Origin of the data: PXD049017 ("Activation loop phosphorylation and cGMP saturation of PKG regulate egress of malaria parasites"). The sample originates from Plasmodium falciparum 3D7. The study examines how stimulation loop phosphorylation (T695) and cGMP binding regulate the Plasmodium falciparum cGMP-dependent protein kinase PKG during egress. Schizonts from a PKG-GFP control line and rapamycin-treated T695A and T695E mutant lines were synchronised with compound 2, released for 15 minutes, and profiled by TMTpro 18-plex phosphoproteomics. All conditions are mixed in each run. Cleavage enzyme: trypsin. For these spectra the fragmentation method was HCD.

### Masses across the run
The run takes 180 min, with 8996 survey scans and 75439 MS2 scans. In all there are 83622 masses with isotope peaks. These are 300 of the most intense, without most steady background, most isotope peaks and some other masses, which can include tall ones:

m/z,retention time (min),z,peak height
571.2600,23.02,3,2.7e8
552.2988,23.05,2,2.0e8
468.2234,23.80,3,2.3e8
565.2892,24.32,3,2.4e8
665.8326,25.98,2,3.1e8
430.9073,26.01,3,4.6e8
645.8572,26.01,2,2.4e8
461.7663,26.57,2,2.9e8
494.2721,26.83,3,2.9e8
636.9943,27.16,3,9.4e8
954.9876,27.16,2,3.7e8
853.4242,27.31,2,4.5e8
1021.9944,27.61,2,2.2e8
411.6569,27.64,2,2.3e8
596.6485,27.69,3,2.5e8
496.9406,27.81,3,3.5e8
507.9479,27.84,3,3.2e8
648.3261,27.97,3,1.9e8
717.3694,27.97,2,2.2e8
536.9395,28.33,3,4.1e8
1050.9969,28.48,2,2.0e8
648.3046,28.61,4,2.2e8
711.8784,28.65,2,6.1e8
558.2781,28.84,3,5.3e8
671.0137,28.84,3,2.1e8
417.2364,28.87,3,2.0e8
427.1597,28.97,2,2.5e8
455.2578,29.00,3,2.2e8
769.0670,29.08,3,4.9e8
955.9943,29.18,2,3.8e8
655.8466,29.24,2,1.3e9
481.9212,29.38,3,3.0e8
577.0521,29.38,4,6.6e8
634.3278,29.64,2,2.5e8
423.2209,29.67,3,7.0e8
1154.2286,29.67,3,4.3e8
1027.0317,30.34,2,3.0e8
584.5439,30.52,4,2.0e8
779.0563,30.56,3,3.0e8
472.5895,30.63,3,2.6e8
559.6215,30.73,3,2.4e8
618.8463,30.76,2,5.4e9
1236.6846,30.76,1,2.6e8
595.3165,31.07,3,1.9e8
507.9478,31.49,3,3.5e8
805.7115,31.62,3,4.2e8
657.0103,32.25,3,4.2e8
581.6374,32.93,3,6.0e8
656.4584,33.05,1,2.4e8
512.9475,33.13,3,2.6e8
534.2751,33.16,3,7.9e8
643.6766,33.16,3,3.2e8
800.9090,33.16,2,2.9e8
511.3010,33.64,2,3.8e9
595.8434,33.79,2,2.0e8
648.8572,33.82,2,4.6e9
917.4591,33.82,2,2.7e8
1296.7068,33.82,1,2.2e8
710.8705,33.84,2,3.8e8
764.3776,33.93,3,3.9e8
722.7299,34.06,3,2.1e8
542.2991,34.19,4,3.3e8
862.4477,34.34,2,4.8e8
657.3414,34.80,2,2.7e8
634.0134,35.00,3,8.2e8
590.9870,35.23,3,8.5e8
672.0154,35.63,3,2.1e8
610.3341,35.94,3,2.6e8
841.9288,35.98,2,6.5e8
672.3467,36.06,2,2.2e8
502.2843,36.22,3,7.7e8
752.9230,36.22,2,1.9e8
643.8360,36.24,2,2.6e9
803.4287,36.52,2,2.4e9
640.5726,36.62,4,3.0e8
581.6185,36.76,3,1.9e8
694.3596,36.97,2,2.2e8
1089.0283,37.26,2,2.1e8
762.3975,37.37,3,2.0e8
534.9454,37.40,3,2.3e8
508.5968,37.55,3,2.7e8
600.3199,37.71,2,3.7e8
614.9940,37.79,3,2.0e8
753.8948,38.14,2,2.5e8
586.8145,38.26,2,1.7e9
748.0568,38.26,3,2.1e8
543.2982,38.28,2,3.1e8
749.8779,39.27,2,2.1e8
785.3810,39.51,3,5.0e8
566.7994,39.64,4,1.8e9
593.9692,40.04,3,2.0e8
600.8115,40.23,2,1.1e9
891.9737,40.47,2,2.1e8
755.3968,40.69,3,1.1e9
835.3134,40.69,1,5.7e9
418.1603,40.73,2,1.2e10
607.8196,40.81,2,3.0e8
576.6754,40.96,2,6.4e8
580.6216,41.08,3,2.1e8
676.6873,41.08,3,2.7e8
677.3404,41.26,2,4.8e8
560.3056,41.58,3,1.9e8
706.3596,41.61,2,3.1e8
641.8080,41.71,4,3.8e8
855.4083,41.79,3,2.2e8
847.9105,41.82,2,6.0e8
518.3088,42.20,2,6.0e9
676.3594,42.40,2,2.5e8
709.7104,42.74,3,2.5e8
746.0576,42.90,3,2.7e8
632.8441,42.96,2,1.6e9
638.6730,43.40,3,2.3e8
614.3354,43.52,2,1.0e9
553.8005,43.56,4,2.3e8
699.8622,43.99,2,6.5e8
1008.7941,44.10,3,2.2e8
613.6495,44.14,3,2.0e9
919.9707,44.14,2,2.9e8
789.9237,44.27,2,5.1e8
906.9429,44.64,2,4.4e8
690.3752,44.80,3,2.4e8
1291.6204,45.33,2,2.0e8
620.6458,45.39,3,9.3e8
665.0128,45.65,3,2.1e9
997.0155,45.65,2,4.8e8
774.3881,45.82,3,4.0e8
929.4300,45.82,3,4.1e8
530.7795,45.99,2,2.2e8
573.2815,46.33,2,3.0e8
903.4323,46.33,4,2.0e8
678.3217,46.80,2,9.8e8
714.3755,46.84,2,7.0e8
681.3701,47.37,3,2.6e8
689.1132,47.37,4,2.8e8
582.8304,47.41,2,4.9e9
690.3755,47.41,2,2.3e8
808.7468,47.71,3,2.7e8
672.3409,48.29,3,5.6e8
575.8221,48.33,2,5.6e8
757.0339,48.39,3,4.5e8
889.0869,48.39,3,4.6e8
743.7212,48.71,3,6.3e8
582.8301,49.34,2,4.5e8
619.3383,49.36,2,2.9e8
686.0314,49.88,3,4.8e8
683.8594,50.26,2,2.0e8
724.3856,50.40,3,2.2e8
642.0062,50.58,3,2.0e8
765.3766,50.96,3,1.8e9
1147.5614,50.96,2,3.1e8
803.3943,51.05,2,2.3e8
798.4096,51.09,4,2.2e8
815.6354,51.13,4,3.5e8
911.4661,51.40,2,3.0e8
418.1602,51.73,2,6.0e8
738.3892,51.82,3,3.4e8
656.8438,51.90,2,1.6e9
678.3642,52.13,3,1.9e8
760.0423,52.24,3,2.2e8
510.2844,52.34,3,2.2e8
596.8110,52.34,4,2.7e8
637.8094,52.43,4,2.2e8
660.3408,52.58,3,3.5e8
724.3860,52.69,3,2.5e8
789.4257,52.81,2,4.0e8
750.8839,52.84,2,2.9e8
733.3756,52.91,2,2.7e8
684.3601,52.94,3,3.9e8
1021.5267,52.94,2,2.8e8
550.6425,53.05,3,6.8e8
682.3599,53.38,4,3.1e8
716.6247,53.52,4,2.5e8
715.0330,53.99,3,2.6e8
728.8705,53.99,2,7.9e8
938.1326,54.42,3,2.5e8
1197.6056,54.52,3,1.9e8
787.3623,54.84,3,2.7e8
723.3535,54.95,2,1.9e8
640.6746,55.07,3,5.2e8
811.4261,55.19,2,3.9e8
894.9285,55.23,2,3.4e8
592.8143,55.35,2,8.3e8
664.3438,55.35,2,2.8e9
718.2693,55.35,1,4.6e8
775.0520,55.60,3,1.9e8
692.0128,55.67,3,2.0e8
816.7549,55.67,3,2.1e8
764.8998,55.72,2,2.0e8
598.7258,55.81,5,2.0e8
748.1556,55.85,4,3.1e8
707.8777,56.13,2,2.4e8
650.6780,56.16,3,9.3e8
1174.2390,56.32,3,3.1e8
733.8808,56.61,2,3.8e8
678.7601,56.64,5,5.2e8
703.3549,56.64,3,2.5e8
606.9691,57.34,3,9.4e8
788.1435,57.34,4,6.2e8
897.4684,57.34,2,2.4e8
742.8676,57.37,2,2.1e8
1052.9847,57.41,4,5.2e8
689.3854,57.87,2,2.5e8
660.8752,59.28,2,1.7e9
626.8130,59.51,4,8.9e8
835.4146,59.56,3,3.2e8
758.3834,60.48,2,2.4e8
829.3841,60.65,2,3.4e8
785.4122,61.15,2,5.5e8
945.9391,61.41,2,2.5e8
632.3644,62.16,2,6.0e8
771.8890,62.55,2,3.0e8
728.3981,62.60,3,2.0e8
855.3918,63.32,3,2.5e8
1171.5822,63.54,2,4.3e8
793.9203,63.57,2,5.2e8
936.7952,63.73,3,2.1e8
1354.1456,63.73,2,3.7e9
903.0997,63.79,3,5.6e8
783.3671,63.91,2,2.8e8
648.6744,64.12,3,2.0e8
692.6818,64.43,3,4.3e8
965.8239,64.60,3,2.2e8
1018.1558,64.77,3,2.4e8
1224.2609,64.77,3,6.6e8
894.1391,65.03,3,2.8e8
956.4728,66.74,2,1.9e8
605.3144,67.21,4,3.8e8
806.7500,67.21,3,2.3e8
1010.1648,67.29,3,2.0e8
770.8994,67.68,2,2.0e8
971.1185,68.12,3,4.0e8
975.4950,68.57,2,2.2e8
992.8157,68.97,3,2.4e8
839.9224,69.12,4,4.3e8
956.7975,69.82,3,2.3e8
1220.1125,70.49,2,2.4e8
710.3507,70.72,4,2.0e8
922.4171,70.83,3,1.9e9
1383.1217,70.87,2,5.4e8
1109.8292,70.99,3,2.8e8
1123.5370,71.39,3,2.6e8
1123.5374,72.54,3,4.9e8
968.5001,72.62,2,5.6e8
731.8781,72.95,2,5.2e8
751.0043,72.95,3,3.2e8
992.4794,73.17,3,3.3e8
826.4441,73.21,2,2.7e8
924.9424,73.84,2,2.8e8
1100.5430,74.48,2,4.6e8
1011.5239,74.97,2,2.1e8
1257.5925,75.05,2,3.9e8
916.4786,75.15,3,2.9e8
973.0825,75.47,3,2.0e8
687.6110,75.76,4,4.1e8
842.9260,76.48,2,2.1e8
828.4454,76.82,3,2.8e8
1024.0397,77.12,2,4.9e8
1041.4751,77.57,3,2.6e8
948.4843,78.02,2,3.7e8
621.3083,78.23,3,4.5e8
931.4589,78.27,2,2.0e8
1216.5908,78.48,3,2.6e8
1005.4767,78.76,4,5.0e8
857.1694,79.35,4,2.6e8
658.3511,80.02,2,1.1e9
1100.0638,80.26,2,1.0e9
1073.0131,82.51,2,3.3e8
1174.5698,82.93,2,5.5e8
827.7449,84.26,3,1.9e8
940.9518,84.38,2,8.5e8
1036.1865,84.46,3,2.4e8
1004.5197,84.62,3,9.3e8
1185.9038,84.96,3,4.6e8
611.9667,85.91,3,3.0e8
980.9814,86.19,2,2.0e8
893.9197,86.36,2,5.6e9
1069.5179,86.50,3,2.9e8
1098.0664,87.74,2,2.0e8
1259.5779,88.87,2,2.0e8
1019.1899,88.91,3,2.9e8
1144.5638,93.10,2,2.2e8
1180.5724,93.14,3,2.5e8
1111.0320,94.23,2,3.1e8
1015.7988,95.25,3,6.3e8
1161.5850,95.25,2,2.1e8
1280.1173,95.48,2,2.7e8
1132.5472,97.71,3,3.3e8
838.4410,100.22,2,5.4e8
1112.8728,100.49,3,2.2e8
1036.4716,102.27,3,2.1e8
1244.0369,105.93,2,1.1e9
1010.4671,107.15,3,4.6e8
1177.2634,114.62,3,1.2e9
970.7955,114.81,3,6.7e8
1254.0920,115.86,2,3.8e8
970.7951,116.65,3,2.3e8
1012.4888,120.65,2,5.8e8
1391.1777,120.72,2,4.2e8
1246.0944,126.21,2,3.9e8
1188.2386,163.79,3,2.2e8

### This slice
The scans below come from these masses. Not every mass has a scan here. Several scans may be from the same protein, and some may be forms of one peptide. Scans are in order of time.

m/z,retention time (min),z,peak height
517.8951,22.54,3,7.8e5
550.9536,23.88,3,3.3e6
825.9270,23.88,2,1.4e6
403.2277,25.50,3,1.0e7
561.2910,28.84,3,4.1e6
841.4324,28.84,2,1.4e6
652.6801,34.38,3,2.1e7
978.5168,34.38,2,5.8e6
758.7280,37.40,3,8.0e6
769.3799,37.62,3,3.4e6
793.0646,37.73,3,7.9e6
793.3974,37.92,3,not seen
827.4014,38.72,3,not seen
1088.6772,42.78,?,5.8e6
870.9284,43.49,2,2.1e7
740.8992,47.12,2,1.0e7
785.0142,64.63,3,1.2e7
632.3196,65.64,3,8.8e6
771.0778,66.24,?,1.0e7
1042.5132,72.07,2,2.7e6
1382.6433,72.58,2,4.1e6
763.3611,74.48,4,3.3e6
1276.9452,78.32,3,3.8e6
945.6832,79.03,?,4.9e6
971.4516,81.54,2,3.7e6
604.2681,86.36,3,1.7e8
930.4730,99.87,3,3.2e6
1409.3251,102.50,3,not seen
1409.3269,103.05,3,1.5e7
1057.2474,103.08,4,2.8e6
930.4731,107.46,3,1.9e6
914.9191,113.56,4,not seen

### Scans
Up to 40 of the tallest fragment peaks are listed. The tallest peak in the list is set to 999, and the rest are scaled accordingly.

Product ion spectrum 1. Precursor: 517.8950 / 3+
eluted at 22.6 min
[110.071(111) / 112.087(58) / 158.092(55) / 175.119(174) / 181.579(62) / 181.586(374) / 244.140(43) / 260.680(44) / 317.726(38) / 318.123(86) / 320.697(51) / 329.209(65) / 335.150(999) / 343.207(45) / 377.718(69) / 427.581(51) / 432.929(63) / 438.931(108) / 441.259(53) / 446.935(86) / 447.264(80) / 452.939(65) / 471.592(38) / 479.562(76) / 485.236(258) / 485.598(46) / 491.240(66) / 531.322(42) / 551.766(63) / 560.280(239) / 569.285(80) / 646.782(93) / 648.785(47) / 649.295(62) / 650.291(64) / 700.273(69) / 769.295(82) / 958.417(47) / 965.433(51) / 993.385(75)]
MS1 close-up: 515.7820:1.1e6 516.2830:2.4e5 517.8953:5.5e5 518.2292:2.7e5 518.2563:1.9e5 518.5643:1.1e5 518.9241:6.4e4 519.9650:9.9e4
Ion assignments: 110.07 [immonium H]; 112.09 [immonium R-NH3]; 158.09 [y1-NH3]; 175.12 [y1]; 318.12 [y2-NH3]; 335.15 [y2]; 343.21 [b3^2]; 377.72 [b4-H3PO4^2]; 485.24 [parent-H3PO4^3]; 531.32 [b2-NH3]; 560.28 [b7-H3PO4^2]; 700.27 [y5]; 769.30 [y6-H3PO4]; 993.39 [y8-H3PO4]
Possible identities:
1. (+304.21)-RSHS(+79.97)YSDC(+57.02)R 0.95

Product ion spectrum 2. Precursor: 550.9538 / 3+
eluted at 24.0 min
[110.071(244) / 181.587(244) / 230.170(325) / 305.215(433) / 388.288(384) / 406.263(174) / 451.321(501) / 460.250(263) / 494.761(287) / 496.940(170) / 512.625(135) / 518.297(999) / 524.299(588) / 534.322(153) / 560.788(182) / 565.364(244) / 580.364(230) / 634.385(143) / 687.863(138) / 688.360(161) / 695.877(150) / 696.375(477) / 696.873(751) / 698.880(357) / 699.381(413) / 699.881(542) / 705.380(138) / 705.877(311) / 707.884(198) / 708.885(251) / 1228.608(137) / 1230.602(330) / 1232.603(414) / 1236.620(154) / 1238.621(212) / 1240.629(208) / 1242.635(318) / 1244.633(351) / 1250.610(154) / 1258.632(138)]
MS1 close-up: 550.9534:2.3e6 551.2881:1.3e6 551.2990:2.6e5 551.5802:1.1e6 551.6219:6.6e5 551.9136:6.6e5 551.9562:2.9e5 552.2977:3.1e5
Ion assignments: 305.22 [whole tag]; 406.26 [b1]; 451.32 [y1]; 460.25 [b5^2]; 494.76 [b6-H3PO4^2]; 518.30 [parent-H3PO4^3]; 534.32 [b2]; 565.36 [y2]; 634.39 [y3-H3PO4]
Possible identities:
1. (+304.21)-TQNRDS(+79.97)NK(+304.21) 0.99

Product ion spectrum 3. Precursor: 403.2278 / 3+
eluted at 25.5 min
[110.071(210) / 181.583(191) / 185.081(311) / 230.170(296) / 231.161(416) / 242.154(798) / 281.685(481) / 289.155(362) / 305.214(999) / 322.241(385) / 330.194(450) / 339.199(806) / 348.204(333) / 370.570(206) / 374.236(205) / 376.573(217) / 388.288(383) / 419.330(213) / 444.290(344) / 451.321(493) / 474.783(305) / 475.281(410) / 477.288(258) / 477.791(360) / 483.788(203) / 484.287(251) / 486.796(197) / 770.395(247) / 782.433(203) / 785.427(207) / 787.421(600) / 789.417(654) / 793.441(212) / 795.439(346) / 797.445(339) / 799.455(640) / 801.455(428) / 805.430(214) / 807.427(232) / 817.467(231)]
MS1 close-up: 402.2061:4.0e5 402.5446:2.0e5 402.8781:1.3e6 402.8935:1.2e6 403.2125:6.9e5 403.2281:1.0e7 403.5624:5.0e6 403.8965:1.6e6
Ion assignments: nothing assigned
Possible identities: no peptide assigned

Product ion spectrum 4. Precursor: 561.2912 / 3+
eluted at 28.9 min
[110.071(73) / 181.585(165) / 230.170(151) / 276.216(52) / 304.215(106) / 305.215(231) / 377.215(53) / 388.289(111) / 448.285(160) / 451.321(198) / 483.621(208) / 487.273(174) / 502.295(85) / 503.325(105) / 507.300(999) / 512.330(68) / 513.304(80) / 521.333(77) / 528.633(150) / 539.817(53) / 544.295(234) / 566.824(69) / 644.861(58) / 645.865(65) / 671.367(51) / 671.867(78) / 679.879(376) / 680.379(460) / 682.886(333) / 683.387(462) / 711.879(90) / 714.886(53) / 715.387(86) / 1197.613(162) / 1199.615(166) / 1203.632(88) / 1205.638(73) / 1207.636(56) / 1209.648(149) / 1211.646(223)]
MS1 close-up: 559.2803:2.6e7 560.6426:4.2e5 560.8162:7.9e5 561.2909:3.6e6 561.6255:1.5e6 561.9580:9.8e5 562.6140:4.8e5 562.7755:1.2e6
Ion assignments: 304.22 [y2^2]; 305.22 [whole tag]; 451.32 [y1]; 502.30 [b2-CH4SO]; 528.63 [parent-H3PO4^3]; 566.82 [y7-H3PO4^2]
Possible identities:
1. (+304.21)-M(+15.99)NIS(+79.97)NDRK(+304.21) 0.90

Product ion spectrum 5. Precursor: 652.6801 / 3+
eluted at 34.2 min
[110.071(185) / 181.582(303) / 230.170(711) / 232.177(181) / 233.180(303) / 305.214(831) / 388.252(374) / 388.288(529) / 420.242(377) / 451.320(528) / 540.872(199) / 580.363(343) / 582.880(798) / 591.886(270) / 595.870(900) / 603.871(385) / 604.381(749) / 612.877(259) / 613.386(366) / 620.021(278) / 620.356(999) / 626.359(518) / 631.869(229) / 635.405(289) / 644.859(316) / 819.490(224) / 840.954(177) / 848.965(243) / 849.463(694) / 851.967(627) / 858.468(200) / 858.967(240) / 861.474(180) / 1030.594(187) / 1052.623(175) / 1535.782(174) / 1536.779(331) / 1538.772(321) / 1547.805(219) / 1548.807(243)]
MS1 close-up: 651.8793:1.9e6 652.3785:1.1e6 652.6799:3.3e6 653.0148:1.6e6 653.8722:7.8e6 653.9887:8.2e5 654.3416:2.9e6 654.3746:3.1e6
Ion assignments: 305.21 [whole tag]; 420.24 [b1]; 451.32 [y1]; 580.36 [y2]; 620.02 [parent-H3PO4^3]; 1536.78 [y7]
Possible identities:
1. (+304.21)-DK(+304.21)NQS(+79.97)DEK(+304.21) 0.90

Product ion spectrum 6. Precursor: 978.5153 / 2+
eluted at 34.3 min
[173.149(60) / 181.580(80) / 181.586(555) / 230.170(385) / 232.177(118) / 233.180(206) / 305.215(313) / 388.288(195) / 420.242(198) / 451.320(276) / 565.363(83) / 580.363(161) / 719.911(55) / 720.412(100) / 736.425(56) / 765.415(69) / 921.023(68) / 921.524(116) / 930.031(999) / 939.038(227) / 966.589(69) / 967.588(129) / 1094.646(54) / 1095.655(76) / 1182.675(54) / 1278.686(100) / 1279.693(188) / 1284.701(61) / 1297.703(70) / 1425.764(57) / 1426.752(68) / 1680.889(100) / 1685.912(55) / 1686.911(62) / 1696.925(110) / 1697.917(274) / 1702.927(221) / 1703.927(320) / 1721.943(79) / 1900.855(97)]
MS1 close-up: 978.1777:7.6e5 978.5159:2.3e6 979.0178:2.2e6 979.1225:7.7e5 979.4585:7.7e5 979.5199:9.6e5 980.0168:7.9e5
Same neutral mass as scan 5, at another charge and at about the same time. Shared peaks include scan 5's b1, y1 and y2.
Ion assignments: 305.22 [whole tag]; 420.24 [b1]; 451.32 [y1]; 580.36 [y2]; 719.91 [y7-H3PO4^2]; 966.59 [b3]; 1094.65 [b4]; 1278.69 [b6-H3PO4]
Possible identities:
1. (+304.21)-DK(+304.21)NQS(+79.97)DEK(+304.21) 0.90

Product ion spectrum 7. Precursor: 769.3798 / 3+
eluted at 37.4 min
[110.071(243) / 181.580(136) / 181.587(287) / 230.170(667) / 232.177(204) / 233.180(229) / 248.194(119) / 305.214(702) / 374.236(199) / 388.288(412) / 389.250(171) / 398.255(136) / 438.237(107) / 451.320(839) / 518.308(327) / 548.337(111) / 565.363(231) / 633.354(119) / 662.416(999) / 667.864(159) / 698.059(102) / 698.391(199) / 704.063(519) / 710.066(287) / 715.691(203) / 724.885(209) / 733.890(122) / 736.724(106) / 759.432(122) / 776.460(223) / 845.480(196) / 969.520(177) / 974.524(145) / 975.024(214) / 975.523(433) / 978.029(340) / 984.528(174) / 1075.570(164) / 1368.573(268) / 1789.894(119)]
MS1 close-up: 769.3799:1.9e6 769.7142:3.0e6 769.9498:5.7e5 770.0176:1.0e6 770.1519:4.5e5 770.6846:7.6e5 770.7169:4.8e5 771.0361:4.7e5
Ion assignments: 305.21 [whole tag]; 451.32 [y1]; 518.31 [b4-H3PO4^2]; 548.34 [y2-NH3]; 565.36 [y2]; 633.35 [b6-H3PO4^2]; 662.42 [y3]; 736.72 [parent-H3PO4^3]; 759.43 [y4-NH3]; 776.46 [y4]; 845.48 [y5-H3PO4]; 974.52 [y6-H3PO4]; 1075.57 [y7-H3PO4]
Possible identities:
1. (+304.21)-S(+79.97)NK(+304.21)DTES(+79.97)NPNK(+304.21) 0.99

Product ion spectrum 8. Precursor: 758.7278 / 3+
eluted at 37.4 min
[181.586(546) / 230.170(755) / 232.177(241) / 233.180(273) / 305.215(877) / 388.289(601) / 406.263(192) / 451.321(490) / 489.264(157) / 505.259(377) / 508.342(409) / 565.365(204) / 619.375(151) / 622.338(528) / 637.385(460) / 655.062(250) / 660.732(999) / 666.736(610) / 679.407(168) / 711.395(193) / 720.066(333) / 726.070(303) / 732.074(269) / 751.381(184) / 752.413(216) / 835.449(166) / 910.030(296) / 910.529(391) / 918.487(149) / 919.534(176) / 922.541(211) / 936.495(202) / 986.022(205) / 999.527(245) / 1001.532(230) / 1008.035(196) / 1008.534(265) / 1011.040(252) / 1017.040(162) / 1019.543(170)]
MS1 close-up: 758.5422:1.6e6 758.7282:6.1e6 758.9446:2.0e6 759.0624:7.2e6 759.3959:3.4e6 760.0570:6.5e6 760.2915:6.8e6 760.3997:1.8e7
Ion assignments: 305.22 [whole tag]; 406.26 [b1]; 451.32 [y1]; 508.34 [y2]; 619.38 [y3-H2O]; 622.34 [b3]; 637.39 [y3]; 726.07 [parent-H3PO4^3]; 751.38 [b4]; 752.41 [y4]; 835.45 [y5-H3PO4]; 936.50 [y6-H3PO4]
Possible identities:
1. (+304.21)-TTDEGK(+304.21)TT(+79.97)DEGK(+304.21) 0.75
2. (+304.21)-TTDEGK(+304.21)T(+79.97)TDEGK(+304.21) 0.25

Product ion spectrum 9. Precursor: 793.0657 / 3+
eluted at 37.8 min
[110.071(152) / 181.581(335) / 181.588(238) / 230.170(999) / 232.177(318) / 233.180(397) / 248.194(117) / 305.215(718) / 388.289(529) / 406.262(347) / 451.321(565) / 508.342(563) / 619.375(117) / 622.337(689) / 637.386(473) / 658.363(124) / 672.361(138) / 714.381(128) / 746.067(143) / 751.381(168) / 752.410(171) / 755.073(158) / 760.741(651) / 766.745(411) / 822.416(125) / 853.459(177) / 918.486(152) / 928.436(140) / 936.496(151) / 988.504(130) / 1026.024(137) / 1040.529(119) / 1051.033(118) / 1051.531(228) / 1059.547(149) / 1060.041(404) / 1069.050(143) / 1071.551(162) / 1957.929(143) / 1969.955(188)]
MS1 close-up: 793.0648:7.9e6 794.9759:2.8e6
Ion assignments: 305.22 [whole tag]; 406.26 [b1]; 451.32 [y1]; 508.34 [y2]; 619.38 [y3-H2O]; 622.34 [b3]; 637.39 [y3]; 672.36 [b6^2]; 751.38 [b4]; 752.41 [y4]; 853.46 [y5]; 936.50 [y6-H3PO4]
Possible identities:
1. (+304.21)-TTDEC(+57.02)K(+304.21)T(+79.97)TDEGK(+304.21) 0.95

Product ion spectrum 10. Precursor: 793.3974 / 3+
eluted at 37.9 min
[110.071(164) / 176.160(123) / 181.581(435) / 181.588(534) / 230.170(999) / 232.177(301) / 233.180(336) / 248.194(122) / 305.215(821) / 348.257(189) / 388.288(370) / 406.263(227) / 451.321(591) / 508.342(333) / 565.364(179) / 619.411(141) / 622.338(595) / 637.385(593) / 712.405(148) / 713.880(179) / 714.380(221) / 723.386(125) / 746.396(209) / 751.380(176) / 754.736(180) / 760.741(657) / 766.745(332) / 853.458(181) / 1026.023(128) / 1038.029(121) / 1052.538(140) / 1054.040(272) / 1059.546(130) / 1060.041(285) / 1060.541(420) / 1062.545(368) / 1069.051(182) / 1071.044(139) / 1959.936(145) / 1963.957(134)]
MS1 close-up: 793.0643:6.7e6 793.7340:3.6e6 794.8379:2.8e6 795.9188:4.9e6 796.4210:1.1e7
Ion assignments: 305.22 [whole tag]; 406.26 [b1]; 451.32 [y1]; 508.34 [y2]; 622.34 [b3]; 637.39 [y3]; 713.88 [b7-H3PO4^2]; 714.38 [b7-H3PO4^2 13C]; 723.39 [a4]; 751.38 [b4]; 853.46 [y5]
Possible identities:
1. (+304.21)-TTDEC(+57.02)K(+304.21)T(+79.97)TDEGK(+304.21) picked at isotope +1 0.95

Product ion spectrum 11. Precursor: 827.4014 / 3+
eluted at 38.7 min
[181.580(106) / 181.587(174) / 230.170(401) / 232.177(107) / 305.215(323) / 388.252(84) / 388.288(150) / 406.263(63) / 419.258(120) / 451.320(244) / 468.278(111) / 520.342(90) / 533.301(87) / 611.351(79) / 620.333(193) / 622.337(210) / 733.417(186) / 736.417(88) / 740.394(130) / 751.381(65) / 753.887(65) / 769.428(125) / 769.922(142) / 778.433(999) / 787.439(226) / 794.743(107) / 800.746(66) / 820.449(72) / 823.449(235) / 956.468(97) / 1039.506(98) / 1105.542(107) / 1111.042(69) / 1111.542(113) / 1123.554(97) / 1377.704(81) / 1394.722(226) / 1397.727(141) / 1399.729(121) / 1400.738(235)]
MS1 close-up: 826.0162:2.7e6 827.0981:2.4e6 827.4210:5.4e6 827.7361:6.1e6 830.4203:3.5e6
Ion assignments: 305.22 [whole tag]; 406.26 [b1]; 451.32 [y1]; 611.35 [y2]; 622.34 [b3]; 740.39 [y3]; 751.38 [b4]; 794.74 [parent-H3PO4^3]; 956.47 [y5]; 1039.51 [y6-H3PO4]
Possible identities:
1. (+304.21)-TTDEC(+57.02)K(+304.21)T(+79.97)TDEC(+57.02)K(+304.21) 0.95

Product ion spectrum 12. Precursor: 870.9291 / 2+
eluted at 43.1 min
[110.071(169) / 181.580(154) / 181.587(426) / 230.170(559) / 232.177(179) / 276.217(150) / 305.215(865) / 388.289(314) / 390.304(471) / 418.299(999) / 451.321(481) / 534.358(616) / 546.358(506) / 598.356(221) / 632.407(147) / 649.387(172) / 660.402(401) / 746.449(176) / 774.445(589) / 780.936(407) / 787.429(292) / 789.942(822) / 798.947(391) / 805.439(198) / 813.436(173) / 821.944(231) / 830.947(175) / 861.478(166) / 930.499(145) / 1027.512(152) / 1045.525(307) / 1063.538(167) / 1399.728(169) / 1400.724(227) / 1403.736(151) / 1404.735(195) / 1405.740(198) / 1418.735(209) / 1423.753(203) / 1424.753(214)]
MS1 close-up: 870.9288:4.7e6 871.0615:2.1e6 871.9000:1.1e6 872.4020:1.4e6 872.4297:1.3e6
Ion assignments: 305.22 [whole tag]; 390.30 [a1]; 418.30 [b1]; 451.32 [y1]; 534.36 [y2-CH4SO]; 546.36 [b2]; 598.36 [y2]; 632.41 [a3]; 649.39 [y3-CH4SO]; 660.40 [b3]; 746.45 [a4]; 774.45 [b4]; 821.94 [parent-H3PO4^2]; 861.48 [b5]; 930.50 [b6-H3PO4]; 1045.53 [b7-H3PO4]
Possible identities:
1. (+304.21)-LQNNSS(+79.97)DM(+15.99)K(+304.21) 0.95

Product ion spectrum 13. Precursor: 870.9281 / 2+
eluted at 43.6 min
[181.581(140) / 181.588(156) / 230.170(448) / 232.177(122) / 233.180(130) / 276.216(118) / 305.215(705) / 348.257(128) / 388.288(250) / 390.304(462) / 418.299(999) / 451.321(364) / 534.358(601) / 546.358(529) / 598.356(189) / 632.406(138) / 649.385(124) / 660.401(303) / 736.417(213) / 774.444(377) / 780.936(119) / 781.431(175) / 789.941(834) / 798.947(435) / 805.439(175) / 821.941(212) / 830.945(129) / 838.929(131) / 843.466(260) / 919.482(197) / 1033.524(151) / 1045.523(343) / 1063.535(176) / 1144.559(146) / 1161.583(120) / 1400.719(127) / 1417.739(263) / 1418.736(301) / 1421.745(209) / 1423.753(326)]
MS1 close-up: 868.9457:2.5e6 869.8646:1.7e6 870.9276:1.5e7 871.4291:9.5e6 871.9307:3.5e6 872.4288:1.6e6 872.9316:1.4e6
The same precursor as scan 12 and at about the same time. A modification may sit on another residue here, which would move the fragments between the two sites. Shared peaks include that scan's b1, b2, b3, b4, y1 and y2.
Ion assignments: 305.22 [whole tag]; 390.30 [a1]; 418.30 [b1]; 451.32 [y1]; 534.36 [y2-CH4SO]; 546.36 [b2]; 598.36 [y2]; 632.41 [a3]; 649.39 [y3-CH4SO]; 660.40 [b3]; 736.42 [y4-CH4SO]; 774.44 [b4]; 821.94 [parent-H3PO4^2]; 838.93 [parent-CH4SO^2]; 843.47 [b5-H3PO4]; 1045.52 [b7-H3PO4]
Possible identities:
1. (+304.21)-LQNNS(+79.97)SDM(+15.99)K(+304.21) 0.50
2. (+304.21)-LQNNSS(+79.97)DM(+15.99)K(+304.21) 0.45

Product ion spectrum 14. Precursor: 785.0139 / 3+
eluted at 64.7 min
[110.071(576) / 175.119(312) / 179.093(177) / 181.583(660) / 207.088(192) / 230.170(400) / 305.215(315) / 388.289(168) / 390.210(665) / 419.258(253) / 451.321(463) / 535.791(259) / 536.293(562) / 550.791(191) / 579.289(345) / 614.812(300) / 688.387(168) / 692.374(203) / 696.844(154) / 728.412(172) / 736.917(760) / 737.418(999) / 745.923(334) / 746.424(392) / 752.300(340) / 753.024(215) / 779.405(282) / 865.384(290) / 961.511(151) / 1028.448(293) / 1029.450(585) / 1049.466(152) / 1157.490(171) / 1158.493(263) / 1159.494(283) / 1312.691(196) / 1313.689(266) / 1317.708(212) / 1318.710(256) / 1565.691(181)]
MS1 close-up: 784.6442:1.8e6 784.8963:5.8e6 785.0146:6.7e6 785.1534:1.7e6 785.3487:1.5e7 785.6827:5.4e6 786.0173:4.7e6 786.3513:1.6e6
Ion assignments: 110.07 [immonium H]; 175.12 [y1]; 305.22 [whole tag]; 390.21 [y3]; 419.26 [b1]; 579.29 [b2]; 692.37 [b3]; 752.30 [y6]; 779.41 [b4]; 865.38 [y7]; 961.51 [b6-H3PO4]; 1028.45 [y8]; 1157.49 [y9]
Possible identities:
1. (+304.21)-NC(+57.02)LSIS(+79.97)HEYISC(+57.02)DQSR 0.95

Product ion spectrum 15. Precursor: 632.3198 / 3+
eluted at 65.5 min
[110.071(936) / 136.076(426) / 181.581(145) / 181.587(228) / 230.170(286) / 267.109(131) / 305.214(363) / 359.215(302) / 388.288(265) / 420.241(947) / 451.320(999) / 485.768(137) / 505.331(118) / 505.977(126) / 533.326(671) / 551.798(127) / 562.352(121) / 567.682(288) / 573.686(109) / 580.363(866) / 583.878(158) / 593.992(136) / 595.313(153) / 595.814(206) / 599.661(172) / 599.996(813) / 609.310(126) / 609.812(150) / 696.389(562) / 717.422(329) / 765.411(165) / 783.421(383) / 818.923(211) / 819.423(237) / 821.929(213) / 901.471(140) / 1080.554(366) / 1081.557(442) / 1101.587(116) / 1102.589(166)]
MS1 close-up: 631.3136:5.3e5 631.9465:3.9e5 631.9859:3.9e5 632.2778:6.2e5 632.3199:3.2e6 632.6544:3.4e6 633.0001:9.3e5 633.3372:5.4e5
Ion assignments: 110.07 [immonium H]; 136.08 [immonium Y]; 267.11 [internal HE]; 305.21 [whole tag]; 359.22 [y3^2]; 420.24 [b1]; 451.32 [y1]; 505.33 [a2]; 533.33 [b2]; 562.35 [y2-H2O]; 580.36 [y2]; 599.66 [parent-H3PO4^3]; 609.31 [b8-H3PO4^2]; 609.81 [b8-H3PO4^2 13C]; 696.39 [b3]; 717.42 [y3]; 765.41 [b4-H2O]; 783.42 [b4]; 901.47 [y5-H3PO4]; 1080.55 [b7-H3PO4]; 1081.56 [b7-H3PO4 13C]; 1101.59 [y7-H3PO4]
Possible identities:
1. (+304.21)-DIYSIS(+79.97)DHEK(+304.21) 0.99

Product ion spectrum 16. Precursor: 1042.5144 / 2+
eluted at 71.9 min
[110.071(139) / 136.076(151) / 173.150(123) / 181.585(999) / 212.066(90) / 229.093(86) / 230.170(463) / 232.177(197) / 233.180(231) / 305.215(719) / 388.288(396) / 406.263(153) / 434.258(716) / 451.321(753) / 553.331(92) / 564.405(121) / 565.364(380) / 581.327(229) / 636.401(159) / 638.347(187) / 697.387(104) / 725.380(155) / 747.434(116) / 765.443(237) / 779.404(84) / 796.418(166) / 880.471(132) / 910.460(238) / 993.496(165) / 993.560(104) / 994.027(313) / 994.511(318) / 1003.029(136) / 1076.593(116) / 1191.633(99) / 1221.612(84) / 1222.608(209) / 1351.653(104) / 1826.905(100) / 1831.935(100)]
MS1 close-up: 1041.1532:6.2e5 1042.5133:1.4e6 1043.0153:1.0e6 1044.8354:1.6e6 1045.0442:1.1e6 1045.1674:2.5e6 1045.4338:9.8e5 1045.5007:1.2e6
Ion assignments: 305.22 [whole tag]; 406.26 [a1]; 434.26 [b1]; 451.32 [y1]; 553.33 [a2]; 565.36 [y2]; 581.33 [b2]; 636.40 [y3]; 638.35 [b3]; 697.39 [a4]; 725.38 [b4]; 747.43 [y4-H2O]; 765.44 [y4]; 796.42 [b5]; 880.47 [y5]; 910.46 [b6]; 993.50 [b7-H3PO4]; 993.56 [y6]; 1076.59 [y7-H3PO4]; 1221.61 [b9-H3PO4]
Possible identities:
1. (+304.21)-EFGSANT(+79.97)IDEANK(+304.21) 0.99

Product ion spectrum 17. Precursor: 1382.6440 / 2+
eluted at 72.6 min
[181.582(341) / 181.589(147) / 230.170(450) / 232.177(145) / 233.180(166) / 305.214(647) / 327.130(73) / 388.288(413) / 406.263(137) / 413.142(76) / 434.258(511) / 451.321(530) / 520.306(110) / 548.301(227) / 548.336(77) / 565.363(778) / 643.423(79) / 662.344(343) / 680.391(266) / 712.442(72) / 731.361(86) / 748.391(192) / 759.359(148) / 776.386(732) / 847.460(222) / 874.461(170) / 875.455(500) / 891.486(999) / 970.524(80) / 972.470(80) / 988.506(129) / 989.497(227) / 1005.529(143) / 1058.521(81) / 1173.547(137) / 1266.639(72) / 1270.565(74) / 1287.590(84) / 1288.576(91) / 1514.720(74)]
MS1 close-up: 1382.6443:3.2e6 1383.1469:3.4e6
Ion assignments: 305.21 [whole tag]; 327.13 [internal PND]; 406.26 [a1]; 434.26 [b1]; 451.32 [y1]; 520.31 [a2]; 548.30 [b2]; 548.34 [y2-NH3]; 565.36 [y2]; 662.34 [b3]; 680.39 [y3]; 748.39 [a4]; 759.36 [b4-NH3]; 776.39 [b4]; 847.46 [a5]; 874.46 [y5-NH3]; 875.46 [b5]; 891.49 [y5]; 972.47 [b6-NH3]; 988.51 [y6-NH3]; 989.50 [b6]; 1005.53 [y6]; 1058.52 [b7-H3PO4]; 1173.55 [b8-H3PO4]; 1266.64 [y8]; 1287.59 [b9-H3PO4]; 1514.72 [b11-H3PO4]
Possible identities:
1. (+304.21)-ENNNVNS(+79.97)DNINFNPNDNK(+304.21) 0.99

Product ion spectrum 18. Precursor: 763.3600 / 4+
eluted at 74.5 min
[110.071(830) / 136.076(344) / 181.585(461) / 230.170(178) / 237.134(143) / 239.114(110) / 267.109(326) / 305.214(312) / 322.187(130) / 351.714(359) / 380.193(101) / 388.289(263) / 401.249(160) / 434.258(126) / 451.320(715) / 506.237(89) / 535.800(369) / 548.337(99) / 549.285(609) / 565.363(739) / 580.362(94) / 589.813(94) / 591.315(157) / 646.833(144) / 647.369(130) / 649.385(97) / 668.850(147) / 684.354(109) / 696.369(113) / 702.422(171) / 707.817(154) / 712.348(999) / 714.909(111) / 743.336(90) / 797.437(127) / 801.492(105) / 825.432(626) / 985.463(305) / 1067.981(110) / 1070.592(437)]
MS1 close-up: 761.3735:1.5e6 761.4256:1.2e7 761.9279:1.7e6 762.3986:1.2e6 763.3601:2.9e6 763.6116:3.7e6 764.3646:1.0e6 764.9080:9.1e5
Ion assignments: 110.07 [immonium H]; 136.08 [immonium Y]; 237.13 [internal VH]; 239.11 [internal HE-CO]; 267.11 [internal HE]; 305.21 [whole tag]; 322.19 [internal ALH]; 351.71 [y3^2]; 380.19 [internal LHE]; 401.25 [y4^2]; 434.26 [b1]; 451.32 [y1]; 506.24 [internal PGDVH]; 535.80 [y7^2]; 548.34 [y2-NH3]; 549.29 [b2]; 565.36 [y2]; 591.32 [y8-H2O^2]; 668.85 [y9^2]; 684.35 [a3]; 702.42 [y3]; 712.35 [b3]; 797.44 [a4]; 801.49 [y4]; 825.43 [b4]; 985.46 [b5]; 1070.59 [y7]
Possible identities:
1. (+304.21)-EDYIC(+57.02)TS(+79.97)NYALHEPGDVHNK(+304.21) 0.65
2. (+304.21)-EDYIC(+57.02)T(+79.97)SNYALHEPGDVHNK(+304.21) 0.15
3. (+304.21)-EDYIC(+57.02)TSNY(+79.97)ALHEPGDVHNK(+304.21) 0.15

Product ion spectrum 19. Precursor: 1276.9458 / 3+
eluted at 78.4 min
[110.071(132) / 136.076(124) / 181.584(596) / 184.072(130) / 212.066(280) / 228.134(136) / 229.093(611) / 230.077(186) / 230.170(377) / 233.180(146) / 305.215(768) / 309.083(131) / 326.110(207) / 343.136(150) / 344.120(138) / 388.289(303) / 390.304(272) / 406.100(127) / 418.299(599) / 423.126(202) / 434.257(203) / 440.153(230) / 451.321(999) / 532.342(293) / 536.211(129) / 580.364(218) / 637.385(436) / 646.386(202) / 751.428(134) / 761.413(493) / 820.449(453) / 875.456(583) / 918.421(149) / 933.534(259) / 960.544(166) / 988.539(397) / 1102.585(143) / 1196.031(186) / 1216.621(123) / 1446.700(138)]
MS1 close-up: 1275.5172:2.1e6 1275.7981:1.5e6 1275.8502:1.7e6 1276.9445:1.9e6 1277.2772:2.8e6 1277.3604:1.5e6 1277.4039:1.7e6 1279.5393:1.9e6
Ion assignments: 228.13 [internal NI]; 229.09 [internal NN]; 230.08 [internal ND]; 305.22 [whole tag]; 343.14 [internal NNN]; 344.12 [internal NND]; 390.30 [a1]; 418.30 [b1]; 451.32 [y1]; 532.34 [b2]; 580.36 [y2]; 637.39 [y3]; 646.39 [b3]; 751.43 [y4]; 761.41 [b4]; 820.45 [y5-H3PO4]; 875.46 [b5]; 918.42 [y5]; 933.53 [y6-H3PO4]; 960.54 [a6]; 988.54 [b6]; 1102.59 [b7]; 1216.62 [b8]
Possible identities:
1. (+304.21)-INNDNINNDNINNNNIVNNNNNIS(+79.97)NGEK(+304.21) picked at isotope +1 0.60
2. (+304.21)-INNDNINNDN(+0.98)INNNNIVNNNNNIS(+79.97)NGEK(+304.21) 0.15

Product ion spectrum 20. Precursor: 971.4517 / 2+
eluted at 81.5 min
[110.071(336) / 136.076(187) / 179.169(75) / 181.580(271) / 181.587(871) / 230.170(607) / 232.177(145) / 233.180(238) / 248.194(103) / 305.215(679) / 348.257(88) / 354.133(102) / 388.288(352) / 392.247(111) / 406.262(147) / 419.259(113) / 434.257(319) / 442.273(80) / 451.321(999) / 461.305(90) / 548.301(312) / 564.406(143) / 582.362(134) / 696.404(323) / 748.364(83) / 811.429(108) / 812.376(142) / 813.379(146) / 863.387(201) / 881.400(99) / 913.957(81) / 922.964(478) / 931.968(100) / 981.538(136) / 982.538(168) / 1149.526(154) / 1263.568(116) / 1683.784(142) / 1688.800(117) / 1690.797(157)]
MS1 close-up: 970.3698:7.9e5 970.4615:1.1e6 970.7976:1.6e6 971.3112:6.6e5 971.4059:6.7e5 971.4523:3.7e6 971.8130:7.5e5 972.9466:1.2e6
Ion assignments: 305.22 [whole tag]; 406.26 [a1]; 434.26 [b1]; 451.32 [y1]; 548.30 [b2]; 582.36 [y2]; 696.40 [y3]; 748.36 [b4-H3PO4]; 811.43 [y4]; 863.39 [b5-H3PO4]; 981.54 [y6]; 982.54 [y6 13C]; 1263.57 [y8]
Possible identities:
1. (+304.21)-ENMS(+79.97)DGLDNMK(+304.21) 0.99

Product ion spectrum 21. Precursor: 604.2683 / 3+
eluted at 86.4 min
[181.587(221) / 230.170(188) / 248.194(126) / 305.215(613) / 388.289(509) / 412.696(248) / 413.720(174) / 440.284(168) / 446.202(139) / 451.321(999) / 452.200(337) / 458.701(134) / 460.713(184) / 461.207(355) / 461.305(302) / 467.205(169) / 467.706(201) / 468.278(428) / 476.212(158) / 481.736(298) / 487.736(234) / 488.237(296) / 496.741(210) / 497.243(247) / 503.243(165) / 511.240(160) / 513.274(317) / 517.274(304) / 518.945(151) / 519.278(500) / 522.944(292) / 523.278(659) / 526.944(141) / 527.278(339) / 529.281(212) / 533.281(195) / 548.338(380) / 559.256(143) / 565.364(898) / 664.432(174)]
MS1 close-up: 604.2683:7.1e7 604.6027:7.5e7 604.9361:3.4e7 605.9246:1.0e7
Ion assignments: nothing assigned
Possible identities: unidentified

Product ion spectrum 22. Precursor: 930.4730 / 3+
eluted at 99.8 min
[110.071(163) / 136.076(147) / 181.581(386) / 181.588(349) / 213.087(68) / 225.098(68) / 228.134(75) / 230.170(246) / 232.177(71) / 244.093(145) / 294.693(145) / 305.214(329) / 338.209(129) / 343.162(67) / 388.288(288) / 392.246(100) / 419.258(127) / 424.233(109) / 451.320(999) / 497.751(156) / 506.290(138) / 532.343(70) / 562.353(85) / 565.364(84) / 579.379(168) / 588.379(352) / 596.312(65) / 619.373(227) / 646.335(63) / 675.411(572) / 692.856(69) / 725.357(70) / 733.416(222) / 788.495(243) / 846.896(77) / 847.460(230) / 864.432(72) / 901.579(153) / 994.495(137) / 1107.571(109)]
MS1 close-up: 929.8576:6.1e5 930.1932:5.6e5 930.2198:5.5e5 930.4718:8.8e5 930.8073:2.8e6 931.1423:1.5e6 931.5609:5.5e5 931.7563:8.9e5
Ion assignments: 110.07 [immonium H]; 225.10 [internal SH]; 228.13 [internal NL]; 244.09 [internal EN]; 294.69 [y2^2]; 305.21 [whole tag]; 338.21 [y3^2]; 343.16 [internal ENV]; 392.25 [b1]; 451.32 [y1]; 506.29 [b2]; 588.38 [y2]; 619.37 [b3]; 675.41 [y3]; 733.42 [b4]; 788.50 [y4]; 847.46 [b5]; 901.58 [y5]; 994.50 [b6]; 1107.57 [b7]
Possible identities:
1. (+304.21)-SNLNNM(+15.99)LT(+79.97)EEENVLISHK(+304.21) 0.99

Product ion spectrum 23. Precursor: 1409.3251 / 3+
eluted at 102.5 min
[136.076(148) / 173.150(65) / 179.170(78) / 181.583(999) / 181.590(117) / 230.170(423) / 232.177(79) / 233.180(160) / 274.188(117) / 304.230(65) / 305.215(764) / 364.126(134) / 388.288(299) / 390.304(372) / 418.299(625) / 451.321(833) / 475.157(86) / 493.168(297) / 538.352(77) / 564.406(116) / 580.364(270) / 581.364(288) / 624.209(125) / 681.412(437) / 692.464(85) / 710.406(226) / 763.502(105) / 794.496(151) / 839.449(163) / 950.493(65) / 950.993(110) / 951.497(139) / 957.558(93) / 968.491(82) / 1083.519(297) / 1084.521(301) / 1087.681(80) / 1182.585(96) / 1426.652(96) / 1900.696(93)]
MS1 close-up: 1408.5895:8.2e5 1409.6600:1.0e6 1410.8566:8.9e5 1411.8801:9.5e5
Ion assignments: 136.08 [immonium Y]; 305.22 [whole tag]; 390.30 [a1]; 418.30 [b1]; 451.32 [y1]; 580.36 [y2]; 581.36 [b2]; 681.41 [y3]; 710.41 [b3]; 794.50 [y4]; 839.45 [b4]; 957.56 [y5]; 968.49 [b5]; 1083.52 [b6]; 1084.52 [b6 13C]; 1182.59 [b7]; 1426.65 [b9]
Possible identities:
1. (+304.21)-LYEEEDVEDEVADDNK(+304.21)T(+79.97)DNENNYITEK(+304.21) 0.95

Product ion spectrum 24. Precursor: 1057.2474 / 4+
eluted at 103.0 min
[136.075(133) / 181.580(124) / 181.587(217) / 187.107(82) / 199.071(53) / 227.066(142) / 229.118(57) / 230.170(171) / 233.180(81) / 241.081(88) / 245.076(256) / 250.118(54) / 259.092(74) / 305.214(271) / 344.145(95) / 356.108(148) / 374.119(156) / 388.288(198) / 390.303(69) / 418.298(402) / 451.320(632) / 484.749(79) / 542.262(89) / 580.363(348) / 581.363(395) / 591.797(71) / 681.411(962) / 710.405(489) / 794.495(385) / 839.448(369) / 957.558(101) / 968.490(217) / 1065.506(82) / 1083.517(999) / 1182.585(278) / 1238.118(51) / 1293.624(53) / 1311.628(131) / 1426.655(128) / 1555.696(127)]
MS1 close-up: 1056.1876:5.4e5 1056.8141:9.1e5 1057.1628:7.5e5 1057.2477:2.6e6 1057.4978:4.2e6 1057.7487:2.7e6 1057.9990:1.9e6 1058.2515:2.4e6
The same neutral mass as scan 23, at another charge. Shared peaks include that scan's b6, b7, b9, y1, y2, y3, y4 and y5.
Ion assignments: 136.08 [immonium Y]; 227.07 [internal ED-H2O]; 229.12 [internal VE]; 241.08 [internal EE-H2O]; 245.08 [internal ED]; 259.09 [internal EE]; 305.21 [whole tag]; 344.15 [internal EDV]; 356.11 [internal EED-H2O]; 374.12 [internal EED]; 390.30 [a1]; 418.30 [b1]; 451.32 [y1]; 580.36 [y2]; 581.36 [b2]; 681.41 [y3]; 710.41 [b3]; 794.50 [y4]; 839.45 [b4]; 957.56 [y5]; 968.49 [b5]; 1065.51 [b6-H2O]; 1083.52 [b6]; 1182.59 [b7]; 1293.62 [b8-H2O]; 1311.63 [b8]; 1426.66 [b9]; 1555.70 [b10]
Possible identities:
1. (+304.21)-LYEEEDVEDEVADDNK(+304.21)T(+79.97)DNENNYITEK(+304.21) 0.99

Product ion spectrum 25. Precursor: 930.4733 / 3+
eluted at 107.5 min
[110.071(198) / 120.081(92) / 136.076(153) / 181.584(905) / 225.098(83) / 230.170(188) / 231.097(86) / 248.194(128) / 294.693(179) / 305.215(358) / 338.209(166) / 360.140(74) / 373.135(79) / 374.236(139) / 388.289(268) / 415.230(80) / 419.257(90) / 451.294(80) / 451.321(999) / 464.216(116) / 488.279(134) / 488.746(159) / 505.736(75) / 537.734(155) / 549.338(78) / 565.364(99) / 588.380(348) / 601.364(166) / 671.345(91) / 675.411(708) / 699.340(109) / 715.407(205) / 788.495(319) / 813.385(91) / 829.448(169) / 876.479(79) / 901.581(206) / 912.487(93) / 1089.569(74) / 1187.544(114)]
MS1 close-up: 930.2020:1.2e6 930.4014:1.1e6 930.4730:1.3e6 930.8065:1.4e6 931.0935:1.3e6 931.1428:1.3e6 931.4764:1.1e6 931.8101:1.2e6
The same precursor as scan 22, but 8 min later. A modification may sit on another residue here, which would move the fragments between the two sites. The peaks in common include that scan's y1, y2, y2^2, y3, y3^2, y4 and y5.
Ion assignments: 110.07 [immonium H]; 225.10 [internal SH]; 231.10 [internal TE]; 294.69 [y2^2]; 305.22 [whole tag]; 338.21 [y3^2]; 360.14 [internal TEE]; 373.14 [internal EEN]; 451.29 [y5^2]; 451.32 [y1]; 488.28 [b2-H3PO4]; 549.34 [y7-NH3^2]; 588.38 [y2]; 601.36 [b3-H3PO4]; 671.35 [a3]; 675.41 [y3]; 699.34 [b3]; 715.41 [b4-H3PO4]; 788.50 [y4]; 813.39 [b4]; 829.45 [b5-H3PO4]; 901.58 [y5]; 1089.57 [b7-H3PO4]; 1187.54 [b7]
Possible identities:
1. (+304.21)-S(+79.97)NLNNM(+15.99)LTEEENVLISHK(+304.21) 0.99

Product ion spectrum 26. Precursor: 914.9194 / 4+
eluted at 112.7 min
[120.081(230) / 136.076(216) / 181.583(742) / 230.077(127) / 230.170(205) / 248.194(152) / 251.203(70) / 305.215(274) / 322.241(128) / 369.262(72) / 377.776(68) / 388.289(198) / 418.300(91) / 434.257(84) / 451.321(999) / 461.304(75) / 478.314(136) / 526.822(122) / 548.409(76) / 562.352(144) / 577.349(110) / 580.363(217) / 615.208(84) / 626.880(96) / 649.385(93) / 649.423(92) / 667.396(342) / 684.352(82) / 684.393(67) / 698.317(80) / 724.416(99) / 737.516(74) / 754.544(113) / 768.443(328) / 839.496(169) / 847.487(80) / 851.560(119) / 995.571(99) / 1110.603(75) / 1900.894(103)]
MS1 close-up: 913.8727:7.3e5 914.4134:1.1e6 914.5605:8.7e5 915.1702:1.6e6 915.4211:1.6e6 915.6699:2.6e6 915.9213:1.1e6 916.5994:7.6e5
Ion assignments: nothing assigned
Possible identities: unassigned

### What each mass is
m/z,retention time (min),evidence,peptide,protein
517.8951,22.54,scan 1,(+304.21)-RSHS(+79.97)YSDC(+57.02)R,"Atypical protein kinase, ABC-1 family, putative (A0A144A1E4)"
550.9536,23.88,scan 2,(+304.21)-TQNRDS(+79.97)NK(+304.21),"Atypical protein kinase, ABC-1 family, putative (A0A144A1E4)"
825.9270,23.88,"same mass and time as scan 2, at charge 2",(+304.21)-TQNRDS(+79.97)NK(+304.21),"Atypical protein kinase, ABC-1 family, putative (A0A144A1E4)"
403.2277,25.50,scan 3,no label,-
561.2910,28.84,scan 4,(+304.21)-M(+15.99)NIS(+79.97)NDRK(+304.21),"Zinc finger protein, putative (C0H5H1)"
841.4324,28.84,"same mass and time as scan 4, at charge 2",(+304.21)-M(+15.99)NIS(+79.97)NDRK(+304.21),"Zinc finger protein, putative (C0H5H1)"
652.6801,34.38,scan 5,(+304.21)-DK(+304.21)NQS(+79.97)DEK(+304.21),"Atypical protein kinase, ABC-1 family, putative (A0A144A1E4)"
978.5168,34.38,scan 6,(+304.21)-DK(+304.21)NQS(+79.97)DEK(+304.21),"Atypical protein kinase, ABC-1 family, putative (A0A144A1E4)"
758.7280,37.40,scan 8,(+304.21)-TTDEGK(+304.21)TT(+79.97)DEGK(+304.21) (site uncertain),"Atypical protein kinase, ABC-1 family, putative (A0A144A1E4)"
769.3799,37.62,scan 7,(+304.21)-S(+79.97)NK(+304.21)DTES(+79.97)NPNK(+304.21),"Atypical protein kinase, ABC-1 family, putative (A0A144A1E4)"
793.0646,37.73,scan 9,(+304.21)-TTDEC(+57.02)K(+304.21)T(+79.97)TDEGK(+304.21),"Atypical protein kinase, ABC-1 family, putative (A0A144A1E4)"
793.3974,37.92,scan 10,(+304.21)-TTDEC(+57.02)K(+304.21)T(+79.97)TDEGK(+304.21) picked at isotope +1,"Atypical protein kinase, ABC-1 family, putative (A0A144A1E4)"
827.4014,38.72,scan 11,(+304.21)-TTDEC(+57.02)K(+304.21)T(+79.97)TDEC(+57.02)K(+304.21),"Atypical protein kinase, ABC-1 family, putative (A0A144A1E4)"
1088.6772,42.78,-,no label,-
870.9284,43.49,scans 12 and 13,(+304.21)-LQNNSS(+79.97)DM(+15.99)K(+304.21),"Atypical protein kinase, ABC-1 family, putative (A0A144A1E4)"
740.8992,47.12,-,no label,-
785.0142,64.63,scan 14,(+304.21)-NC(+57.02)LSIS(+79.97)HEYISC(+57.02)DQSR,"Atypical protein kinase, ABC-1 family, putative (A0A144A1E4)"
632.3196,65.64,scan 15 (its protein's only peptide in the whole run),(+304.21)-DIYSIS(+79.97)DHEK(+304.21),Uncharacterized protein (O97254) (rests on one peptide)
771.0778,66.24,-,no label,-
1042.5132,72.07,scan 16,(+304.21)-EFGSANT(+79.97)IDEANK(+304.21),"Atypical protein kinase, ABC-1 family, putative (A0A144A1E4)"
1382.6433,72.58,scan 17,(+304.21)-ENNNVNS(+79.97)DNINFNPNDNK(+304.21),"Atypical protein kinase, ABC-1 family, putative (A0A144A1E4)"
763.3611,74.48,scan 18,(+304.21)-EDYIC(+57.02)TS(+79.97)NYALHEPGDVHNK(+304.21) (site uncertain),"Zinc finger protein, putative (C0H5H1)"
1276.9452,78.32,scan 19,(+304.21)-INNDNINNDNINNNNIVNNNNNIS(+79.97)NGEK(+304.21) picked at isotope +1 (uncertain),"Atypical protein kinase, ABC-1 family, putative (A0A144A1E4), if the peptide is right"
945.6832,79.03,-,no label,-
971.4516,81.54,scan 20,(+304.21)-ENMS(+79.97)DGLDNMK(+304.21),"Atypical protein kinase, ABC-1 family, putative (A0A144A1E4)"
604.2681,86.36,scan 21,no label,-
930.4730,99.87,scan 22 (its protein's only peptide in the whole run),(+304.21)-SNLNNM(+15.99)LT(+79.97)EEENVLISHK(+304.21),mRNA guanylyltransferase (Q8I720) (rests on one peptide)
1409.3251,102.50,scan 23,(+304.21)-LYEEEDVEDEVADDNK(+304.21)T(+79.97)DNENNYITEK(+304.21),"Atypical protein kinase, ABC-1 family, putative (A0A144A1E4)"
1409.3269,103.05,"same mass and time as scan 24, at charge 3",(+304.21)-LYEEEDVEDEVADDNK(+304.21)T(+79.97)DNENNYITEK(+304.21),"Atypical protein kinase, ABC-1 family, putative (A0A144A1E4)"
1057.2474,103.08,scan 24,(+304.21)-LYEEEDVEDEVADDNK(+304.21)T(+79.97)DNENNYITEK(+304.21),"Atypical protein kinase, ABC-1 family, putative (A0A144A1E4)"
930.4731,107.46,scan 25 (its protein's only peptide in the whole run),(+304.21)-S(+79.97)NLNNM(+15.99)LTEEENVLISHK(+304.21),mRNA guanylyltransferase (Q8I720) (rests on one peptide)
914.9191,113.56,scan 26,no label,-

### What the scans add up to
- Scans 1, 2, 5, 6, 7, 8, 9, 10, 11, 12, 13, 14, 16, 17, 20, 23 and 24: 13 peptides of Atypical protein kinase, ABC-1 family, putative (PF3D7_1414500, A0A144A1E4). These scans cover residues 400-408, 482-508, 520-527, 738-750, 957-964, 1057-1083, 1255-1265, 1872-1889, 1965-1973, 2225-2236 and 2243-2266 of its 2758 residues. Scan 19 may belong here too.
- Scans 4 and 18: 2 peptides of Zinc finger protein, putative (PF3D7_1344300, C0H5H1). These scans cover residues 846-853 and 1173-1192 of its 1426 residues.